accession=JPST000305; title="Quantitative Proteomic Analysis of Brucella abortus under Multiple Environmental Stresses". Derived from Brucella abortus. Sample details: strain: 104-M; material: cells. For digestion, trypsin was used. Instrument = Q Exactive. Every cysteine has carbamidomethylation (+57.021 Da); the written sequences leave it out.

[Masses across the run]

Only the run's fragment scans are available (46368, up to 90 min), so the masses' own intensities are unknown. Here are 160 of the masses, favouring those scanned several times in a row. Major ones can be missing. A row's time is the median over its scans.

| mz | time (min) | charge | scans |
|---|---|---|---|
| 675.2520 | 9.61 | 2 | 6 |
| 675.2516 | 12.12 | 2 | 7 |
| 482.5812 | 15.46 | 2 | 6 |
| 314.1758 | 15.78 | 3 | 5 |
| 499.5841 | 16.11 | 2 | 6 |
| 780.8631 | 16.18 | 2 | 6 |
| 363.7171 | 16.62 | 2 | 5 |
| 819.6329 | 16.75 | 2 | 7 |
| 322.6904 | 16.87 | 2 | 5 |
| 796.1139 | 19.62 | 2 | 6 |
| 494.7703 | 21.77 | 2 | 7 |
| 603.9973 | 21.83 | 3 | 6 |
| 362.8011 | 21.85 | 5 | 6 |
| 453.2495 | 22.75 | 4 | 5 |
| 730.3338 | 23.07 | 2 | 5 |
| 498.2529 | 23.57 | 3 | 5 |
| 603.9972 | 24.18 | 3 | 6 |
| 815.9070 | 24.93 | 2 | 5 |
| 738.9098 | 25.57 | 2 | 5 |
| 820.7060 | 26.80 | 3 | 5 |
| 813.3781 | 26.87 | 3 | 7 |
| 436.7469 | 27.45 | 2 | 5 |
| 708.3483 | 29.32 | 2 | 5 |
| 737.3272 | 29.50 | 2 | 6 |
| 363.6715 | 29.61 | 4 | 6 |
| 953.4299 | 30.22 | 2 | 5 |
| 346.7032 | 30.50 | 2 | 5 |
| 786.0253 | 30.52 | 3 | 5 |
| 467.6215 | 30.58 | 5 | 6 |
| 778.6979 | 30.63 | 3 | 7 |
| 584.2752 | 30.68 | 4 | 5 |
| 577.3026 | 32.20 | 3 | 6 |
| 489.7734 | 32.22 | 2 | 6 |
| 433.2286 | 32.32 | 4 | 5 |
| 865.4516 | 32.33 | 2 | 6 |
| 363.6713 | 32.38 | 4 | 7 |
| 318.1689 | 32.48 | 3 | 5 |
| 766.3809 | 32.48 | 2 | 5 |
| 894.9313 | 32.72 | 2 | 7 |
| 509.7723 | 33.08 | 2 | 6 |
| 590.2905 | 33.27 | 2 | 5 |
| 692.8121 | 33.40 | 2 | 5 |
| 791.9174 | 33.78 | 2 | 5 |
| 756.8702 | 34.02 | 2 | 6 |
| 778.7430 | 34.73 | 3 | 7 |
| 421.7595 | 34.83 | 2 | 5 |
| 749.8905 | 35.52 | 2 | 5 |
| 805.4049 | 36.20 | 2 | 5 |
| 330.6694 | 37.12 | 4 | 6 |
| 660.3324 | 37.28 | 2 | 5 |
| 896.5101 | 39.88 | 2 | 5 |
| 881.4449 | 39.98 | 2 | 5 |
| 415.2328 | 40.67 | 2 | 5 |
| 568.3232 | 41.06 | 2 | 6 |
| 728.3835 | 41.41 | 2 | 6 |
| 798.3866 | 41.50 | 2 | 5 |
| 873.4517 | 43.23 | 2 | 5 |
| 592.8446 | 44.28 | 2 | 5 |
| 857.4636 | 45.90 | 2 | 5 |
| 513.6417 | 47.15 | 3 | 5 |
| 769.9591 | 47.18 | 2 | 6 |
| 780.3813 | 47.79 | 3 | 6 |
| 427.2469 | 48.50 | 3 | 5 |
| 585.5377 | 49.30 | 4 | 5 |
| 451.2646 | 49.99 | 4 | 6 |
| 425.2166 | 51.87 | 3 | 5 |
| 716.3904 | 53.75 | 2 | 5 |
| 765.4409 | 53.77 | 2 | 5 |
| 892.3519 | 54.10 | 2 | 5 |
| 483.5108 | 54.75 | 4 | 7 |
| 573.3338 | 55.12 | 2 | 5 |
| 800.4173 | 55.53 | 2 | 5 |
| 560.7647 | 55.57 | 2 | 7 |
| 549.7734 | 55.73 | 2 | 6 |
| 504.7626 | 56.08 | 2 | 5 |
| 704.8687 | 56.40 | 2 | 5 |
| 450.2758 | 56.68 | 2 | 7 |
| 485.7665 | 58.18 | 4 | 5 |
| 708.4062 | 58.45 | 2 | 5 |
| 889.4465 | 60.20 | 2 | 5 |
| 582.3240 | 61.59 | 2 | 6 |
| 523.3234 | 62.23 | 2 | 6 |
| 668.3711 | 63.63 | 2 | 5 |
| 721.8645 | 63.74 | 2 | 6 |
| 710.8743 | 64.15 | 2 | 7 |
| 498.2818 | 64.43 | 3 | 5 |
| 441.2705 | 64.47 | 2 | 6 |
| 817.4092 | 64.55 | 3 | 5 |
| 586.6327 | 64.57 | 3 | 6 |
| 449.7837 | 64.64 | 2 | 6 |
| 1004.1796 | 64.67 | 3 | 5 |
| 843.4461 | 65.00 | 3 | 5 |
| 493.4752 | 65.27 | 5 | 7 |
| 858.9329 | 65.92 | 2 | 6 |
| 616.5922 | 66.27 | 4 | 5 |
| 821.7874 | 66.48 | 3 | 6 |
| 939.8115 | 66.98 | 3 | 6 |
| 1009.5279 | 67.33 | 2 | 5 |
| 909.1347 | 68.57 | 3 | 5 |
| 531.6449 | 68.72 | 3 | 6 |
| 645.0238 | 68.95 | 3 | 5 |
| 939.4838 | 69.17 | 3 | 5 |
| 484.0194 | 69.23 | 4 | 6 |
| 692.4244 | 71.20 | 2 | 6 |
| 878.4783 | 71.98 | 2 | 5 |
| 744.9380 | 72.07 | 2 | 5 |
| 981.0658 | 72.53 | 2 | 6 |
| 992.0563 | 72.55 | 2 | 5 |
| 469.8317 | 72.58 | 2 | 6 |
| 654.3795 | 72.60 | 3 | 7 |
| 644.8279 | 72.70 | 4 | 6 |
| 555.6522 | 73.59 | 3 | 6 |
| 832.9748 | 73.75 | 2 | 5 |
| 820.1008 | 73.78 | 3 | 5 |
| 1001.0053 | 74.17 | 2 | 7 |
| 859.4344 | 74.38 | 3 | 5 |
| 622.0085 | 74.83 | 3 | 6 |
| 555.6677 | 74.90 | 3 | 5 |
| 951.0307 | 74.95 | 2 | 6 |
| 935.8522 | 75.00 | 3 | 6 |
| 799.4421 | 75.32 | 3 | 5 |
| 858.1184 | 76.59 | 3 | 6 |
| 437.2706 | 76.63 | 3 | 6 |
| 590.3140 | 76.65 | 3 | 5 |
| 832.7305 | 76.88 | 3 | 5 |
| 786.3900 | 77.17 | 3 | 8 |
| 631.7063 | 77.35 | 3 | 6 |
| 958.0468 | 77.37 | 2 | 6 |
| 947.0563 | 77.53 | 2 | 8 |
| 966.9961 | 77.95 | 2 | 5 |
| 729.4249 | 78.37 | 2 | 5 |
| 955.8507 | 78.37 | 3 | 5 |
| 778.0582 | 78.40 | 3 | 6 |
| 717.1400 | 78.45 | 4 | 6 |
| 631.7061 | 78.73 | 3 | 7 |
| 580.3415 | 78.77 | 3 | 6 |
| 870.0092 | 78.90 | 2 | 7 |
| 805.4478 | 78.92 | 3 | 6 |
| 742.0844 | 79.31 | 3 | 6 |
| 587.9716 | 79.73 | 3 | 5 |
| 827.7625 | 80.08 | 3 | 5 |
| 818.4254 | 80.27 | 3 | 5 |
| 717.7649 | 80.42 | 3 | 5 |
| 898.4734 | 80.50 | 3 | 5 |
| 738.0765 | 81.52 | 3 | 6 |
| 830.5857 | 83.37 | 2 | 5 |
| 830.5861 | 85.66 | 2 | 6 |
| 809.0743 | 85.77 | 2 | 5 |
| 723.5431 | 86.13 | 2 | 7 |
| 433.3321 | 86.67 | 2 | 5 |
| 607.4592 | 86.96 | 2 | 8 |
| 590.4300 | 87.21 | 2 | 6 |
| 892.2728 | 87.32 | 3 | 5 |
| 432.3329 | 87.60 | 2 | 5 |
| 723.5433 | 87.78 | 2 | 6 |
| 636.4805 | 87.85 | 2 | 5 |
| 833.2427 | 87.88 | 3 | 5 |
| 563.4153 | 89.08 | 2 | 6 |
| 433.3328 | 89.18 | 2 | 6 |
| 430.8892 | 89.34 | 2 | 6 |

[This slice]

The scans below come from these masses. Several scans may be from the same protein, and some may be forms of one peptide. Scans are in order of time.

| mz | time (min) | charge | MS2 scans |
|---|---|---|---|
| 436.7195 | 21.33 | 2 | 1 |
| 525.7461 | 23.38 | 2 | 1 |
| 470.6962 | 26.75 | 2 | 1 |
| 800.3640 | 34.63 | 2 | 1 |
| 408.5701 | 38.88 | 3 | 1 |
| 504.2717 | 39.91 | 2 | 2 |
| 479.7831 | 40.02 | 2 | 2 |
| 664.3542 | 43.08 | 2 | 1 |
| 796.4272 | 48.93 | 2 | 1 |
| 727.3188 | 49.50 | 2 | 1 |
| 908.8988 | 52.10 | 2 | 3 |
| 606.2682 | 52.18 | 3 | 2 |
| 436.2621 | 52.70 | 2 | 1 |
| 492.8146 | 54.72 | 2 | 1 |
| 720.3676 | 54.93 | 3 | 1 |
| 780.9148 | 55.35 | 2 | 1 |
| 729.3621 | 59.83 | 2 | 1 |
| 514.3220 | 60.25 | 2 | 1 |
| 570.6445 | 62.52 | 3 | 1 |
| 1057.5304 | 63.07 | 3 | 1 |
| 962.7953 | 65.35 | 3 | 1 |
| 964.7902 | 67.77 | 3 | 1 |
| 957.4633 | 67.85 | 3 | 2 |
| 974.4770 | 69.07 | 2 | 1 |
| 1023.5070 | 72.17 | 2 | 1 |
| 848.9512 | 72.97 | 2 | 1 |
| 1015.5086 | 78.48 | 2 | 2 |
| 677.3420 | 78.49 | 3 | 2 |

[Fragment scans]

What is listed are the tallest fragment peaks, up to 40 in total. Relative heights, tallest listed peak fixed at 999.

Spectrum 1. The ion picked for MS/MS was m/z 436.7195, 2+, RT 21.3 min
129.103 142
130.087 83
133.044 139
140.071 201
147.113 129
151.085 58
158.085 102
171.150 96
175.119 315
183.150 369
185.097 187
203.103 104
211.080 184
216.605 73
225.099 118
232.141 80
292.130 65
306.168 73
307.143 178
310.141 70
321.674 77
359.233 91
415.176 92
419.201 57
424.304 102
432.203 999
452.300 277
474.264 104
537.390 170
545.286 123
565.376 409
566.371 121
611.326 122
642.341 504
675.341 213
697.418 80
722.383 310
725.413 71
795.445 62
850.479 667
Likeliest peptide: ETPLPCR - 98%
Ion assignments: y1+ 175.119 | y3+ 432.203 | y4+ 545.286 | y5+ 642.341 | y5++ 321.674 | y3-NH3+ 415.176 | b3-H2O+ 310.141 | a2+ 203.103 | C(cam) immonium 133.044

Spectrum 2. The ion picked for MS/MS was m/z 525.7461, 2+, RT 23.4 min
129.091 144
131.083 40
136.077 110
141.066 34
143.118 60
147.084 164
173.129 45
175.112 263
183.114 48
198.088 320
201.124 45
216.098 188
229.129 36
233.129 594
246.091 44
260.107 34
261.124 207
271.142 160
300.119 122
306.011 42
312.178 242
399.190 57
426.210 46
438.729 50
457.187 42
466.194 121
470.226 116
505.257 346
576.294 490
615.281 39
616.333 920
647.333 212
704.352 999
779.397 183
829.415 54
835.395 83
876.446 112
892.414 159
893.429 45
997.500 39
Likeliest peptide: ASGMGAAGAMAR - 99%
Ion assignments: y5+ 505.257 | y6+ 576.294 | y7+ 647.333 | y8+ 704.352 | y9+ 835.395 | y10+ 892.414 | b3+ 216.098 | y2-NH3+ 229.129 | b2-H2O+ 141.066 | b3-H2O+ 198.088 | b6-H2O+ 457.187 | a2+ 131.083 | GMG internal 246.091 | MGA internal 260.107 | AAGA internal 271.142

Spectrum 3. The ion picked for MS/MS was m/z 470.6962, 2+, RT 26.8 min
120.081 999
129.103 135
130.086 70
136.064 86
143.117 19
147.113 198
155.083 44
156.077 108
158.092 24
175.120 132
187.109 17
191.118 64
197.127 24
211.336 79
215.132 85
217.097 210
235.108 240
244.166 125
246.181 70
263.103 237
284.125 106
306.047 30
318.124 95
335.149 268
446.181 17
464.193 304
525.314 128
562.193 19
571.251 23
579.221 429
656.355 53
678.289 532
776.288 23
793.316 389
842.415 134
Likeliest peptide: FDVDECR - 99%
Ion assignments: y1+ 175.120 | y2+ 335.149 | y3+ 464.193 | y4+ 579.221 | y5+ 678.289 | y6+ 793.316 | b2+ 263.103 | y1-NH3+ 158.092 | y2-NH3+ 318.124 | y3-H2O+ 446.181 | y4-NH3+ 562.193 | y6-NH3+ 776.288 | a2+ 235.108 | F immonium 120.081

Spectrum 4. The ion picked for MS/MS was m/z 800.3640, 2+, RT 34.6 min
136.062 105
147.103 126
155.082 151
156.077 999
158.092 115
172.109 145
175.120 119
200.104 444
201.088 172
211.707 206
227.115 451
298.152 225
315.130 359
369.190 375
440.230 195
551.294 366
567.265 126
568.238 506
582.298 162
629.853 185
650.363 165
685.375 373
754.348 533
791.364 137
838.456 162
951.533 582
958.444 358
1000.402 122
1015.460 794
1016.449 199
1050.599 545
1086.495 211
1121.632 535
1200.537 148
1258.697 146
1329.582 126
Likeliest peptide: QAAENAGGFGDAAAAAAH - 99%
Ion assignments: y1+ 156.077 | y2+ 227.115 | y3+ 298.152 | y4+ 369.190 | y5+ 440.230 | y7+ 582.298 | y9+ 754.348 | y11+ 958.444 | y12+ 1015.460 | y13+ 1086.495 | y14+ 1200.537 | y15+ 1329.582 | b2+ 200.104 | b6-NH3+ 568.238 | b11-H2O+ 1000.402 | a2+ 172.109 | precursor-H2O++ 791.364 | AE internal 201.088 | AEN internal 315.130

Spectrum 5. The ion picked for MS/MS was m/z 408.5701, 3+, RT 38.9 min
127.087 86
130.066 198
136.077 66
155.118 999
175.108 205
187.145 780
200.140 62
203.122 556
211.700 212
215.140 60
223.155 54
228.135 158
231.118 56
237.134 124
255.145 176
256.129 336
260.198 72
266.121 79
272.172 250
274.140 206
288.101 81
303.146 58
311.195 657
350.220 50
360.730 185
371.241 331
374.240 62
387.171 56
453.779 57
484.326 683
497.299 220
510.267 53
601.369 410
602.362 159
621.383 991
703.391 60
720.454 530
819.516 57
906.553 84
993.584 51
Likeliest peptide: VMSSVVHIVPR - 99%
Ion assignments: y2+ 272.172 | y3+ 371.241 | y4+ 484.326 | y5+ 621.383 | y5++ 311.195 | y6+ 720.454 | y6++ 360.730 | y7+ 819.516 | y8+ 906.553 | y8++ 453.779 | y9+ 993.584 | y9++ 497.299 | b2+ 231.118 | y2-NH3+ 255.145 | b4-H2O+ 387.171 | a2+ 203.122 | VH internal 237.134 | SSV-H2O internal 256.129 | SSV internal 274.140 | VHI internal 350.220

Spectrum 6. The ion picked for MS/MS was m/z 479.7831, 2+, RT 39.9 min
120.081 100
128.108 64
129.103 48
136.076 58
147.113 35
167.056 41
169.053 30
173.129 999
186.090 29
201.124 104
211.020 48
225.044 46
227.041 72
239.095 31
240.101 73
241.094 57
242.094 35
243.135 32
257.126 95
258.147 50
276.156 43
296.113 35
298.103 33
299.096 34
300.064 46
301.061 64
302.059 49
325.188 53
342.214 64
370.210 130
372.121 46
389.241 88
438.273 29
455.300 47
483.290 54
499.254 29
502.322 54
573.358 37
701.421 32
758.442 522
Likeliest peptide: SIGGAALLEK - 99%
Ion assignments: y1+ 147.113 | y2+ 276.156 | y3+ 389.241 | y4+ 502.322 | y5+ 573.358 | y7+ 701.421 | y8+ 758.442 | b2+ 201.124 | b3+ 258.147 | y1-H2O+ 129.103 | a2+ 173.129 | GGA internal 186.090 | LE internal 243.135 | GGAA internal 257.126

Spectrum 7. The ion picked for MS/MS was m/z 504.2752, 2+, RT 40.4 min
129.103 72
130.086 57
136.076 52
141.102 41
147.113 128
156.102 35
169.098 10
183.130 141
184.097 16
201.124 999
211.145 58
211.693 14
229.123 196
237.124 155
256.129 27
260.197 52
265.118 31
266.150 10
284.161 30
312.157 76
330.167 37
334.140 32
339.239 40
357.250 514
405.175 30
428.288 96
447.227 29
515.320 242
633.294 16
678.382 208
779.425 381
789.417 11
Likeliest peptide: DLTYSAPLK - 99%
Ion assignments: y1+ 147.113 | y2+ 260.197 | y3+ 357.250 | y4+ 428.288 | y5+ 515.320 | y6+ 678.382 | y7+ 779.425 | b3+ 330.167 | y1-H2O+ 129.103 | y1-NH3+ 130.086 | y3-H2O+ 339.239 | b3-H2O+ 312.157 | b6-H2O+ 633.294 | a2+ 201.124 | AP-CO internal 141.102 | AP internal 169.098 | PL internal 211.145 | TY-CO internal 237.124 | SAP internal 256.129 | TY internal 265.118 | Y immonium 136.076

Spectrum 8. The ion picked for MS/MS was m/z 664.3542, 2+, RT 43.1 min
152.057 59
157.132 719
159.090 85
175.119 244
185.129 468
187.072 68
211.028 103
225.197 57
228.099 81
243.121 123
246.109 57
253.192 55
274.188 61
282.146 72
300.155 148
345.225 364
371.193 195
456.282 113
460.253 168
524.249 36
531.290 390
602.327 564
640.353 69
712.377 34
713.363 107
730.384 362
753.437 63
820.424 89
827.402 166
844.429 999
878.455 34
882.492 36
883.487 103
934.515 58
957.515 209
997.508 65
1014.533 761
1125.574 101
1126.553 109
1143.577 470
Likeliest peptide: ALEGLNQAADAVR - 99%
Ion assignments: y1+ 175.119 | y2+ 274.188 | y3+ 345.225 | y4+ 460.253 | y5+ 531.290 | y6+ 602.327 | y7+ 730.384 | y8+ 844.429 | y9+ 957.515 | y10+ 1014.533 | y11+ 1143.577 | b2+ 185.129 | b4+ 371.193 | y7-H2O+ 712.377 | y7-NH3+ 713.363 | y8-NH3+ 827.402 | y10-NH3+ 997.508 | y11-H2O+ 1125.574 | y11-NH3+ 1126.553 | a2+ 157.132 | EG internal 187.072 | LEG-H2O internal 282.146 | LEG internal 300.155

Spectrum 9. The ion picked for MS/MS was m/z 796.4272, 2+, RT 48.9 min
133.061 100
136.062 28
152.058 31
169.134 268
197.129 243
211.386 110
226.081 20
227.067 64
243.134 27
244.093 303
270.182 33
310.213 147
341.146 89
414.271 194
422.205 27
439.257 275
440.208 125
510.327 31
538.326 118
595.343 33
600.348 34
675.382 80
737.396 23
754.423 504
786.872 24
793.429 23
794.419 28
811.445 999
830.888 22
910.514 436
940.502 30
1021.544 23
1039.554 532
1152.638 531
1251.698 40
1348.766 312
Likeliest peptide: DQPVIEVGPGPGGLTR - 99%
Ion assignments: y6+ 600.348 | y8+ 754.423 | y9+ 811.445 | y10+ 910.514 | y11+ 1039.554 | y12+ 1152.638 | y13+ 1251.698 | y14+ 1348.766 | b2+ 244.093 | b3+ 341.146 | y8-NH3+ 737.396 | y9-H2O+ 793.429 | y9-NH3+ 794.419 | y11-H2O+ 1021.544 | b2-H2O+ 226.081 | b2-NH3+ 227.067 | b4-H2O+ 422.205 | PV-CO internal 169.134 | PV internal 197.129 | IE internal 243.134 | PVI internal 310.213 | PVIE internal 439.257 | PVIEV internal 538.326 | PVIEVG internal 595.343

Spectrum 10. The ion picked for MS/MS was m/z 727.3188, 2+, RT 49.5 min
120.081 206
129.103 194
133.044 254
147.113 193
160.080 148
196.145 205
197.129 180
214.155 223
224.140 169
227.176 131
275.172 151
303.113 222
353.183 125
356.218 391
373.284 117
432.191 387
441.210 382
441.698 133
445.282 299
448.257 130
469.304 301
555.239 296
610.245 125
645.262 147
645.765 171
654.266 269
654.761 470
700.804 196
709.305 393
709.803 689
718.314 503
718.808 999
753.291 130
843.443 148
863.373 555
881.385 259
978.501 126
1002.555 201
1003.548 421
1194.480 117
Likeliest peptide: unidentified

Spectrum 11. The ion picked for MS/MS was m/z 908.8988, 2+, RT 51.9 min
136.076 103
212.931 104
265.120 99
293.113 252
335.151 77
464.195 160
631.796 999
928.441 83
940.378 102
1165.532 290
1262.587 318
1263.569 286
Likeliest peptide: YEFDPPKFDVDECR - 90%
Ion assignments: y2+ 335.151 | y3+ 464.195 | y7+ 940.378 | y9+ 1165.532 | y10+ 1262.587 | y10++ 631.796 | b2+ 293.113 | a2+ 265.120 | Y immonium 136.076

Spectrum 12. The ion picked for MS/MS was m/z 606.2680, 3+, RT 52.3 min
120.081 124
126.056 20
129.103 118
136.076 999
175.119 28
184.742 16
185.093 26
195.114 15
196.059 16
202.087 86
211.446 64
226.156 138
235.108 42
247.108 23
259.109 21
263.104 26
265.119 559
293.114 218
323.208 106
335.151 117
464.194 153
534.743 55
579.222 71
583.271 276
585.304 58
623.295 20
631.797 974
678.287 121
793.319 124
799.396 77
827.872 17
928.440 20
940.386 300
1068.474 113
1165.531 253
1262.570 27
The same neutral mass as scan 11, at another charge and at about the same time. Recurring here: that scan's b2+, y2+, y3+, y7+, y9+ and y10++.
Likeliest peptide: YEFDPPKFDVDECR - 99%
Ion assignments: y1+ 175.119 | y2+ 335.151 | y3+ 464.194 | y4+ 579.222 | y5+ 678.287 | y6+ 793.319 | y7+ 940.386 | y8+ 1068.474 | y8++ 534.743 | y9+ 1165.531 | y9++ 583.271 | y10++ 631.797 | b2+ 293.114 | a2+ 265.119 | PP internal 195.114 | PK internal 226.156 | FD-CO internal 235.108 | FD internal 263.104 | PPK internal 323.208 | PPKFD internal 585.304 | F immonium 120.081 | Y immonium 136.076

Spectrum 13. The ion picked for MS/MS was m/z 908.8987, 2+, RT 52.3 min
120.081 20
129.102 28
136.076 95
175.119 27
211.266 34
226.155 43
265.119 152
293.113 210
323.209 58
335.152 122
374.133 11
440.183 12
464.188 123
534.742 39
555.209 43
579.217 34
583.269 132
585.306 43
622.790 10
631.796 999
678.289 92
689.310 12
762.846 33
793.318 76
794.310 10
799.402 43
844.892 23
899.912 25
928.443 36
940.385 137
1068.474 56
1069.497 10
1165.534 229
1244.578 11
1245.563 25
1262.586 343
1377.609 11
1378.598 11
The same precursor as scan 11 and at about the same time. Recurring here: that scan's b2+, y2+, y3+, y7+, y9+, y10+ and y10++.
Likeliest peptide: YEFDPPKFDVDECR - 99%
Ion assignments: y1+ 175.119 | y2+ 335.152 | y3+ 464.188 | y4+ 579.217 | y5+ 678.289 | y6+ 793.318 | y7+ 940.385 | y8+ 1068.474 | y8++ 534.742 | y9+ 1165.534 | y9++ 583.269 | y10+ 1262.586 | y10++ 631.796 | y11+ 1377.609 | y11++ 689.310 | y12++ 762.846 | b2+ 293.113 | b3+ 440.183 | b4+ 555.209 | y10-H2O+ 1244.578 | y10-NH3+ 1245.563 | y10-H2O++ 622.790 | a2+ 265.119 | PK internal 226.155 | PPK internal 323.209 | PPKFD internal 585.306 | F immonium 120.081 | Y immonium 136.076

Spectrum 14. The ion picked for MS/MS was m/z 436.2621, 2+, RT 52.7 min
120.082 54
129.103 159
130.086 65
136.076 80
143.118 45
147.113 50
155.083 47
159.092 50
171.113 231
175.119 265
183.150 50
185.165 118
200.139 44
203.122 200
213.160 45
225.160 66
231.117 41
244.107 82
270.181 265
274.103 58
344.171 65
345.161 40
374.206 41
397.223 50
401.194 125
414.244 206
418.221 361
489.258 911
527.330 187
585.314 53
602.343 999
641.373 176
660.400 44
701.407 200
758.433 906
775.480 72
Likeliest peptide: LGVLAGWR - 99%
Ion assignments: y1+ 175.119 | y3+ 418.221 | y4+ 489.258 | y5+ 602.343 | y6+ 701.407 | y7+ 758.433 | b2+ 171.113 | b3+ 270.181 | y2-NH3+ 344.171 | y3-NH3+ 401.194 | y5-NH3+ 585.314 | a2+ 143.118 | VL-CO internal 185.165 | VL internal 213.160 | GW internal 244.107 | W immonium 159.092

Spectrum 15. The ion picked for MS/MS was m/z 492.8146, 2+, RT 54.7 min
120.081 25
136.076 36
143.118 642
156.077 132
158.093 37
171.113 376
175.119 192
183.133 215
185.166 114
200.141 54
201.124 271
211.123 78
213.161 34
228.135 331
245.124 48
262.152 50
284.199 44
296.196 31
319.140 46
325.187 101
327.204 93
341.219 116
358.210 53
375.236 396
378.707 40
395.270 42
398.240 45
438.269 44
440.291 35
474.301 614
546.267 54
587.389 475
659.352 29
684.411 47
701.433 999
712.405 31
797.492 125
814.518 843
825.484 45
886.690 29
Likeliest peptide: AVINLVLSR - 99%
Ion assignments: y1+ 175.119 | y2+ 262.152 | y3+ 375.236 | y4+ 474.301 | y5+ 587.389 | y6+ 701.433 | y7+ 814.518 | b2+ 171.113 | b3+ 284.199 | b4+ 398.240 | y1-NH3+ 158.093 | y2-NH3+ 245.124 | y3-NH3+ 358.210 | y6-NH3+ 684.411 | y7-NH3+ 797.492 | a2+ 143.118 | VI-CO internal 185.166 | IN-CO internal 200.141 | LS internal 201.124 | VI internal 213.161 | IN internal 228.135 | VIN internal 327.204 | INL internal 341.219 | VINL internal 440.291

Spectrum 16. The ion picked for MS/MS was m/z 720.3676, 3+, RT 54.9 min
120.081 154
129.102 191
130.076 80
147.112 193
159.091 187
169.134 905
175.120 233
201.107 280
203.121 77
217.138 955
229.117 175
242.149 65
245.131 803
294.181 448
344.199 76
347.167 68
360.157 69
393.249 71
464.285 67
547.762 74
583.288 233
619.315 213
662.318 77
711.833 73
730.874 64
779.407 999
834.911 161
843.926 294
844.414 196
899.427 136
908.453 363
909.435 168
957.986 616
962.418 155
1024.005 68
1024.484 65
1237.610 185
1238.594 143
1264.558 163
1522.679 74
Likeliest peptide: LMVEEPSGGRPDEGLQAVFK - 90%
Ion assignments: y1+ 147.112 | y2+ 294.181 | y3+ 393.249 | y4+ 464.285 | y14++ 730.874 | y15++ 779.407 | y16++ 843.926 | y17++ 908.453 | y18++ 957.986 | b2+ 245.131 | b3+ 344.199 | y1-H2O+ 129.102 | y16-H2O++ 834.911 | y17-H2O++ 899.427 | a2+ 217.138 | VE internal 229.117 | LQ internal 242.149 | MVE internal 360.157 | F immonium 120.081

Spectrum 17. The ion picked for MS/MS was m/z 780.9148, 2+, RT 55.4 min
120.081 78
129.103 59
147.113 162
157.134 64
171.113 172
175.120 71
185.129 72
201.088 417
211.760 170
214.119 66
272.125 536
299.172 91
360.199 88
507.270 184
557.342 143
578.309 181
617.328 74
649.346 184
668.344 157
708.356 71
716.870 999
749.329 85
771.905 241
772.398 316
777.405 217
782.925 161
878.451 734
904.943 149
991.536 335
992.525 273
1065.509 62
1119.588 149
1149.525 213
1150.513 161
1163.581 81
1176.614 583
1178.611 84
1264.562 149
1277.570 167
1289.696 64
Likeliest peptide: AEALGQITQAAFGQR - 99%
Ion assignments: y1+ 175.120 | y3+ 360.199 | y4+ 507.270 | y5+ 578.309 | y6+ 649.346 | y7+ 777.405 | y8+ 878.451 | y9+ 991.536 | y10+ 1119.588 | y11+ 1176.614 | y12+ 1289.696 | b2+ 201.088 | b3+ 272.125 | precursor-H2O++ 771.905 | precursor-NH3++ 772.398 | AL-CO internal 157.134 | LG internal 171.113 | AL internal 185.129 | LGQ internal 299.172 | F immonium 120.081

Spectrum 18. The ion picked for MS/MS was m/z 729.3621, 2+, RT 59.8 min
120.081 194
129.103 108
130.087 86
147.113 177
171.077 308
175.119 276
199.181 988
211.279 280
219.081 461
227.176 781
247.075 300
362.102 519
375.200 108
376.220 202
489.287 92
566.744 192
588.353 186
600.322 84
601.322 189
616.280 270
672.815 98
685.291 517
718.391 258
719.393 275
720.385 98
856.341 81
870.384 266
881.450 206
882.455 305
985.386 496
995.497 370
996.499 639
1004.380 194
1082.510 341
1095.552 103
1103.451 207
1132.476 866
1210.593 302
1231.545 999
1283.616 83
Likeliest peptide: LIVFDIDEDTGAK and a sodium ion in place of a proton (+21.982 Da), position not fixed by the fragments - 90%
Ion assignments: y1+ 147.113 | y4+ 376.220 | y8+ 870.384 | y10+ 1132.476 | y10++ 566.744 | y11+ 1231.545 | y11++ 616.280 | y12++ 672.815 | b2+ 227.176 | b9+ 1082.510 | y1-H2O+ 129.103 | y1-NH3+ 130.087 | a2+ 199.181 | F immonium 120.081

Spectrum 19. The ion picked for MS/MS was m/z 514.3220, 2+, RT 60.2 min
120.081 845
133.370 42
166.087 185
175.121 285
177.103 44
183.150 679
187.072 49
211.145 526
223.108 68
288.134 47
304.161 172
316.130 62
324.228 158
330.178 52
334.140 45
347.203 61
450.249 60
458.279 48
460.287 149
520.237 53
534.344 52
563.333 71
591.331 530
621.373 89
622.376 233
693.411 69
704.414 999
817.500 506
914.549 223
Likeliest peptide: LPIIMLTAR - 99%
Ion assignments: y1+ 175.121 | y3+ 347.203 | y4+ 460.287 | y5+ 591.331 | y6+ 704.414 | y7+ 817.500 | y8+ 914.549 | b2+ 211.145 | b3+ 324.228 | y3-NH3+ 330.178 | a2+ 183.150

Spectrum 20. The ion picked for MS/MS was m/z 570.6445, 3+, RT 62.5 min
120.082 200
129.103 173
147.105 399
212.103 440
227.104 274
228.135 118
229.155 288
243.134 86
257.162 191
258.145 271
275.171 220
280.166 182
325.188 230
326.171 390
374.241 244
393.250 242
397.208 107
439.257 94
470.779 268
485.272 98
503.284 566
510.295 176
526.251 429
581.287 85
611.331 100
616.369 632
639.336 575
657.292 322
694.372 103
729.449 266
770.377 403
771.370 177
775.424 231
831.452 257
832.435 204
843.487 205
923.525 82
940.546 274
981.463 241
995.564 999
Likeliest peptide: IPEVAEMPNLIEVQK - 99%
Ion assignments: y2+ 275.171 | y3+ 374.241 | y4+ 503.284 | y5+ 616.369 | y6+ 729.449 | y7+ 843.487 | y8+ 940.546 | y8++ 470.779 | b4+ 439.257 | b5+ 510.295 | b6+ 639.336 | b7+ 770.377 | b9+ 981.463 | y1-H2O+ 129.103 | y2-H2O+ 257.162 | y2-NH3+ 258.145 | y4-H2O+ 485.272 | y8-NH3+ 923.525 | PN internal 212.103 | PE internal 227.104 | NL internal 228.135 | IE internal 243.134 | PNL internal 325.188 | PEV internal 326.171 | PEVA internal 397.208 | PEVAE internal 526.251 | PEVAEM internal 657.292

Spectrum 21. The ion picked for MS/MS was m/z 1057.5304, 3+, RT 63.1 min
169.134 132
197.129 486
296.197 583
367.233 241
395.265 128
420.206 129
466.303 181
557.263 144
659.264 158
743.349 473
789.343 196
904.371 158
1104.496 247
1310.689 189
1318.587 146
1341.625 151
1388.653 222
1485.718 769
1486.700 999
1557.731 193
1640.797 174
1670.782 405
Likeliest peptide: unidentified

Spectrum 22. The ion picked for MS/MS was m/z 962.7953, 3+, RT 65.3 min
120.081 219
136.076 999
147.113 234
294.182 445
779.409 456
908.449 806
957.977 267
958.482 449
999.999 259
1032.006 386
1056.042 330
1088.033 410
Compared with scan 16, this peptide measures about 727.28 Da heavier. Shared peaks include that scan's y1+, y2+, y15++, y17++ and y18++.
Likeliest peptide: ASYDQFLM(+15.99)VEEPSGGRPDEGLQAVFK - 60%
Ion assignments: y1+ 147.113 | y2+ 294.182 | y15++ 779.409 | y17++ 908.449 | y18++ 957.977 | y20++ 1088.033 | y20-CH4SO++ 1056.042 | F immonium 120.081 | Y immonium 136.076 | y18++ iso1 958.482

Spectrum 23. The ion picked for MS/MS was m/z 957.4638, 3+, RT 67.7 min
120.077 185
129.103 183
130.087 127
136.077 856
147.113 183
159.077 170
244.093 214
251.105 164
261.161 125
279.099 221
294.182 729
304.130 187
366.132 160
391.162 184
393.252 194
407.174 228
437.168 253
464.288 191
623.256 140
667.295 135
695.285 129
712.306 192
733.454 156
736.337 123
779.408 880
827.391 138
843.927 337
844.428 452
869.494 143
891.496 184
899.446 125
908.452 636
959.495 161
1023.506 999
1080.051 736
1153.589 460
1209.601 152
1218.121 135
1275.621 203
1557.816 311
Relative to scan 16, this peptide measures about 711.29 Da heavier. The peaks in common include that scan's y1+, y2+, y3+, y4+, y15++, y16++ and y17++.
Likeliest peptide: ASYDQFLMVEEPSGGRPDEGLQAVFK - 99%
Ion assignments: y1+ 147.113 | y2+ 294.182 | y3+ 393.252 | y4+ 464.288 | y8+ 891.496 | y15+ 1557.816 | y15++ 779.408 | y16++ 843.927 | y17++ 908.452 | y19++ 1023.506 | y20++ 1080.051 | y21++ 1153.589 | b2+ 159.077 | b4+ 437.168 | b6+ 712.306 | y1-H2O+ 129.103 | y1-NH3+ 130.087 | y17-H2O++ 899.446 | b3-H2O+ 304.130 | DQ internal 244.093 | SY internal 251.105 | FL internal 261.161 | YD internal 279.099 | SYD internal 366.132 | DQF internal 391.162 | Y immonium 136.077 | y16++ iso1 844.428

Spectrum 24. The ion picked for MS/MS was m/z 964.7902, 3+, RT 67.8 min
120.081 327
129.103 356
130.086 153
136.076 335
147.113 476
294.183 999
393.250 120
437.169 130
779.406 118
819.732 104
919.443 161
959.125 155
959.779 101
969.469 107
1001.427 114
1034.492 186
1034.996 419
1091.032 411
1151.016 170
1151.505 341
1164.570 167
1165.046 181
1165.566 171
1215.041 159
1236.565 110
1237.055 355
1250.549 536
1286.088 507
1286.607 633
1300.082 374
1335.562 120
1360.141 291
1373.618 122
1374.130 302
Compared with scan 23, the neutral mass is about 21.98 Da heavier. The peaks in common include that scan's b4+, y1+, y2+, y3+ and y15++. Shifted by that mass, divided by the ion's charge: that scan's y17++ to 919.443, y19++ to 1034.492, y20++ to 1091.032, y21++ to 1164.570.
Likeliest peptide: ASYDQFLMVEEPSGGRPDEGLQAVFK, carrying a sodium ion in place of a proton (+21.982 Da) at an undetermined site - 90%
Ion assignments: y1+ 147.113 | y2+ 294.183 | y3+ 393.250 | y15++ 779.406 | y17++ 919.443 | y19++ 1034.492 | y20++ 1091.032 | y21++ 1164.570 | y23++ 1286.088 | b4+ 437.169 | b11+ 1335.562 | b18++ 1001.427 | b21++ 1151.016 | b22++ 1215.041 | b23++ 1250.549 | b24++ 1300.082 | b25++ 1373.618 | y1-H2O+ 129.103 | y1-NH3+ 130.086 | precursor-NH3+++ 959.125 | F immonium 120.081 | Y immonium 136.076 | y19++ iso1 1034.996 | b25++ iso1 1374.130

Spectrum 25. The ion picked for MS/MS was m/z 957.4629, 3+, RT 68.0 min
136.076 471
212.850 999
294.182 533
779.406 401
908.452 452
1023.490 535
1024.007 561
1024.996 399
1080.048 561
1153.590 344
Same precursor as scan 23 and at about the same time. The peaks in common include scan 23's y2+, y15++, y17++, y20++ and y21++.
Likeliest peptide: ASYDQFLMVEEPSGGRPDEGLQAVFK - 60%
Ion assignments: y2+ 294.182 | y15++ 779.406 | y17++ 908.452 | y20++ 1080.048 | y21++ 1153.590 | Y immonium 136.076

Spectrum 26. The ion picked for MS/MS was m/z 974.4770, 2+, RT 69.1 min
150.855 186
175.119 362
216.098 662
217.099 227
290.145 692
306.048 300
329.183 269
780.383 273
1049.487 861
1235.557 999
Likeliest peptide: SQLLDGVWGPDIYVDDR - 90%
Ion assignments: y1+ 175.119 | y2+ 290.145 | y6+ 780.383 | y9+ 1049.487 | y10+ 1235.557 | b2+ 216.098 | b3+ 329.183

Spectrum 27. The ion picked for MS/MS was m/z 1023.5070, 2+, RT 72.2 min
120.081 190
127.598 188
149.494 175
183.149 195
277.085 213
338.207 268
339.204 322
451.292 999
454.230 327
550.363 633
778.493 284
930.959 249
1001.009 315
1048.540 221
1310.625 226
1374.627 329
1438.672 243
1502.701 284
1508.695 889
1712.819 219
Likeliest peptide: SVFPIQDFSGASM(+15.99)LEFVR - 60%
Ion assignments: y12+ 1374.627 | y13+ 1502.701 | y15+ 1712.819 | y10-CH4SO+ 1048.540 | F immonium 120.081

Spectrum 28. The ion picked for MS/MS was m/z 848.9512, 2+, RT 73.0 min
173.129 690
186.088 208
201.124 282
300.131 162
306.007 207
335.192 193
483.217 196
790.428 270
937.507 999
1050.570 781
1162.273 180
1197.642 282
Likeliest peptide: SLGQNFLFDLNLTSK - 90%
Ion assignments: y3+ 335.192 | y7+ 790.428 | y8+ 937.507 | y9+ 1050.570 | y10+ 1197.642 | b2+ 201.124 | b5-NH3+ 483.217 | a2+ 173.129 | GQ internal 186.088 | GQN internal 300.131

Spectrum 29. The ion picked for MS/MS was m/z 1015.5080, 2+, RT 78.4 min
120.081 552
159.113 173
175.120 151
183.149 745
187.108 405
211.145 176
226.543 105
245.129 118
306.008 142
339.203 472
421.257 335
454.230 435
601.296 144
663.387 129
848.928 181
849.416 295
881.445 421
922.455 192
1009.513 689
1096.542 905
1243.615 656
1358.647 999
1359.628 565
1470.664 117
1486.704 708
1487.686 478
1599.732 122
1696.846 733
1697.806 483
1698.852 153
Likeliest peptide: SVFPIQDFSGASMLEFVR - 99%
Ion assignments: y1+ 175.120 | y3+ 421.257 | y5+ 663.387 | y7+ 881.445 | y9+ 1009.513 | y10+ 1096.542 | y11+ 1243.615 | y12+ 1358.647 | y13+ 1486.704 | y15+ 1696.846 | y15++ 848.928 | y16++ 922.455 | b2+ 187.108 | a2+ 159.113 | PI-CO internal 183.149 | PI internal 211.145 | FP internal 245.129 | PIQ internal 339.203 | PIQD internal 454.230 | PIQDF internal 601.296 | F immonium 120.081

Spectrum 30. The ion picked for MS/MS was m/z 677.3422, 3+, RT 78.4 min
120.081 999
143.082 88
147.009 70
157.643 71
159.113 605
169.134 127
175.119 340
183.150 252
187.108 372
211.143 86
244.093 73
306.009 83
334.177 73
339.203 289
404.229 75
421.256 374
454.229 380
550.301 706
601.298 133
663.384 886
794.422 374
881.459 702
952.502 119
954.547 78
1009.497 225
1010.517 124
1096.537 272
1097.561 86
The same neutral mass as scan 29, at another charge and at about the same time. Recurring here: scan 29's b2+, y1+, y3+, y5+, y7+ and y10+.
Likeliest peptide: SVFPIQDFSGASMLEFVR - 99%
Ion assignments: y1+ 175.119 | y3+ 421.256 | y4+ 550.301 | y5+ 663.384 | y6+ 794.422 | y7+ 881.459 | y8+ 952.502 | y10+ 1096.537 | b2+ 187.108 | b3+ 334.177 | y3-NH3+ 404.229 | a2+ 159.113 | PI-CO internal 183.150 | PI internal 211.143 | QD internal 244.093 | PIQ internal 339.203 | PIQD internal 454.229 | PIQDF internal 601.298 | F immonium 120.081

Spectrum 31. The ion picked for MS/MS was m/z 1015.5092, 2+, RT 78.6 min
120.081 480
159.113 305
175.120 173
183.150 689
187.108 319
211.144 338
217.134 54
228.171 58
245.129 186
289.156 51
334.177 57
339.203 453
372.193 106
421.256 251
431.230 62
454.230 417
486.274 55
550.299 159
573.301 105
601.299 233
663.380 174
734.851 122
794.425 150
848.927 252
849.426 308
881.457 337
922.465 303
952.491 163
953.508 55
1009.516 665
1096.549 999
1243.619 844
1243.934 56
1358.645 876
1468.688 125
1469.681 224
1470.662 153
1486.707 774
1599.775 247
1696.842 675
The same neutral mass as scan 30, at another charge and at about the same time. Recurring here: that scan's y1+, y3+, y4+, y5+, y6+, y7+, y8+ and y10+.
Likeliest peptide: SVFPIQDFSGASMLEFVR - 99%
Ion assignments: y1+ 175.120 | y3+ 421.256 | y4+ 550.299 | y5+ 663.380 | y6+ 794.425 | y7+ 881.457 | y8+ 952.491 | y9+ 1009.516 | y10+ 1096.549 | y11+ 1243.619 | y12+ 1358.645 | y13+ 1486.707 | y14+ 1599.775 | y15+ 1696.842 | y15++ 848.927 | y16++ 922.465 | b2+ 187.108 | b3+ 334.177 | b4+ 431.230 | y13-H2O+ 1468.688 | y13-NH3+ 1469.681 | y13-H2O++ 734.851 | a2+ 159.113 | PI-CO internal 183.150 | PI internal 211.144 | FP-CO internal 217.134 | FP internal 245.129 | PIQ internal 339.203 | PIQD internal 454.230 | FPIQ internal 486.274 | PIQDF internal 601.299 | F immonium 120.081 | y15++ iso1 849.426

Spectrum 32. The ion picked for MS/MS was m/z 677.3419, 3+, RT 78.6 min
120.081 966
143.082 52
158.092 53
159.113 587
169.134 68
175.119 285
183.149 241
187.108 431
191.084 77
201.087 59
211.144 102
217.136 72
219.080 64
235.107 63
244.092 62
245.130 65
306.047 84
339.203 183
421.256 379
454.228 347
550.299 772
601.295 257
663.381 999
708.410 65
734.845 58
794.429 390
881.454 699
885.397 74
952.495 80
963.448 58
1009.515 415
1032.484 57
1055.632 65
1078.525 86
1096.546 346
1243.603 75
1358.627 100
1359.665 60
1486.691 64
Same neutral mass as scan 31, in a different charge state and at about the same time. The peaks in common include that scan's y6+, y7+, y8+, y9+, y10+, y11+, y12+ and y13+.
Likeliest peptide: SVFPIQDFSGASMLEFVR - 99%
Ion assignments: y1+ 175.119 | y3+ 421.256 | y4+ 550.299 | y5+ 663.381 | y6+ 794.429 | y7+ 881.454 | y8+ 952.495 | y9+ 1009.515 | y10+ 1096.546 | y11+ 1243.603 | y12+ 1358.627 | y13+ 1486.691 | b2+ 187.108 | b10+ 1078.525 | y1-NH3+ 158.092 | y13-H2O++ 734.845 | a2+ 159.113 | PI-CO internal 183.149 | SM-CO internal 191.084 | PI internal 211.144 | FP-CO internal 217.136 | SM internal 219.080 | FS internal 235.107 | QD internal 244.092 | FP internal 245.130 | PIQ internal 339.203 | PIQD internal 454.228 | PIQDF internal 601.295 | F immonium 120.081

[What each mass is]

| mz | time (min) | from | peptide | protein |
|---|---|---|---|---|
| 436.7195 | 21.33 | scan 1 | ETPLPCR | rsmA |
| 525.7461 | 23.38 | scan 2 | ASGMGAAGAMAR | Major facilitator family transporter (Q577T5) |
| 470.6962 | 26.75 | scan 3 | FDVDECR | rpoB |
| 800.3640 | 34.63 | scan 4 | QAAENAGGFGDAAAAAAH | pntAB |
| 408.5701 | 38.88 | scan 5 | VMSSVVHIVPR | rsmA |
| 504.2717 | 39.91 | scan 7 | DLTYSAPLK | rpoB |
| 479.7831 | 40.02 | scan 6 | SIGGAALLEK | rsmA |
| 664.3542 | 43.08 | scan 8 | ALEGLNQAADAVR | pntAB |
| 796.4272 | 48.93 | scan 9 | DQPVIEVGPGPGGLTR | rsmA |
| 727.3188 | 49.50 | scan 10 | unassigned | - |
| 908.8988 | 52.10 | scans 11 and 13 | YEFDPPKFDVDECR | rpoB |
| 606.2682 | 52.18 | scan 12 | YEFDPPKFDVDECR | rpoB |
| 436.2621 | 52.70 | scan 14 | LGVLAGWR | rsmA |
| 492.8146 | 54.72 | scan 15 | AVINLVLSR | Major facilitator family transporter (Q577T5) |
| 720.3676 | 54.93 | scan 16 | LMVEEPSGGRPDEGLQAVFK | rpoB |
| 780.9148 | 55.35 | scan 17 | AEALGQITQAAFGQR | rsmA |
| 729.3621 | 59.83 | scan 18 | LIVFDIDEDTGAK plus a sodium ion in place of a proton (+21.982 Da), site not determined | rpoB |
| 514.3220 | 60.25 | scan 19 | LPIIMLTAR | phoB |
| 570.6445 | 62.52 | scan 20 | IPEVAEMPNLIEVQK | rpoB |
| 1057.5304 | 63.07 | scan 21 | unassigned | - |
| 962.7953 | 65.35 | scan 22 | ASYDQFLM(+15.99)VEEPSGGRPDEGLQAVFK (uncertain) | rpoB, if the peptide is right |
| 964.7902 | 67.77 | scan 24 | ASYDQFLMVEEPSGGRPDEGLQAVFK, carrying a sodium ion in place of a proton (+21.982 Da) at an undetermined site | rpoB |
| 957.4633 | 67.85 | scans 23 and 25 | ASYDQFLMVEEPSGGRPDEGLQAVFK | rpoB |
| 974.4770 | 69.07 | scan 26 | SQLLDGVWGPDIYVDDR | phoB |
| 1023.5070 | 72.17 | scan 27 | SVFPIQDFSGASM(+15.99)LEFVR (uncertain) | rpoB, if the peptide is right |
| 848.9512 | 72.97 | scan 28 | SLGQNFLFDLNLTSK | rsmA |
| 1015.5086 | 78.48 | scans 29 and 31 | SVFPIQDFSGASMLEFVR | rpoB |
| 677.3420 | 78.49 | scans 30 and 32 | SVFPIQDFSGASMLEFVR | rpoB |

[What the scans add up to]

- Scans 1, 5, 6, 9, 14, 17 and 28: 7 peptides of Ribosomal RNA small subunit methyltransferase A (rsmA, Q57E58). These scans cover residues 23-37, 47-62, 172-179, 199-231 and 241-250 of its 276 residues.
- Scans 2 and 15: 2 peptides of Major facilitator family transporter (BruAb2_0692, Q577T5). These scans cover residues 215-223 and 376-387 of its 436 residues.
- Scans 3, 7, 11, 12, 13, 16, 18, 20, 23, 24, 29, 30, 31 and 32: 8 peptides of DNA-directed RNA polymerase subunit beta (rpoB, Q57CP8). These scans cover residues 20-92, 95-103 and 108-120 of its 1377 residues. Scans 22, 25 and 27 may belong here too.
- Scans 4 and 8: 2 peptides of proton-translocating NAD(P)(+) transhydrogenase (pntAB, Q579I8). These scans cover residues 9-39 of its 139 residues.
- Scans 19 and 26: 2 peptides of Flagellar transcriptional regulator FtcR (phoB, Q57AC0). These scans cover residues 79-87 and 179-195 of its 228 residues.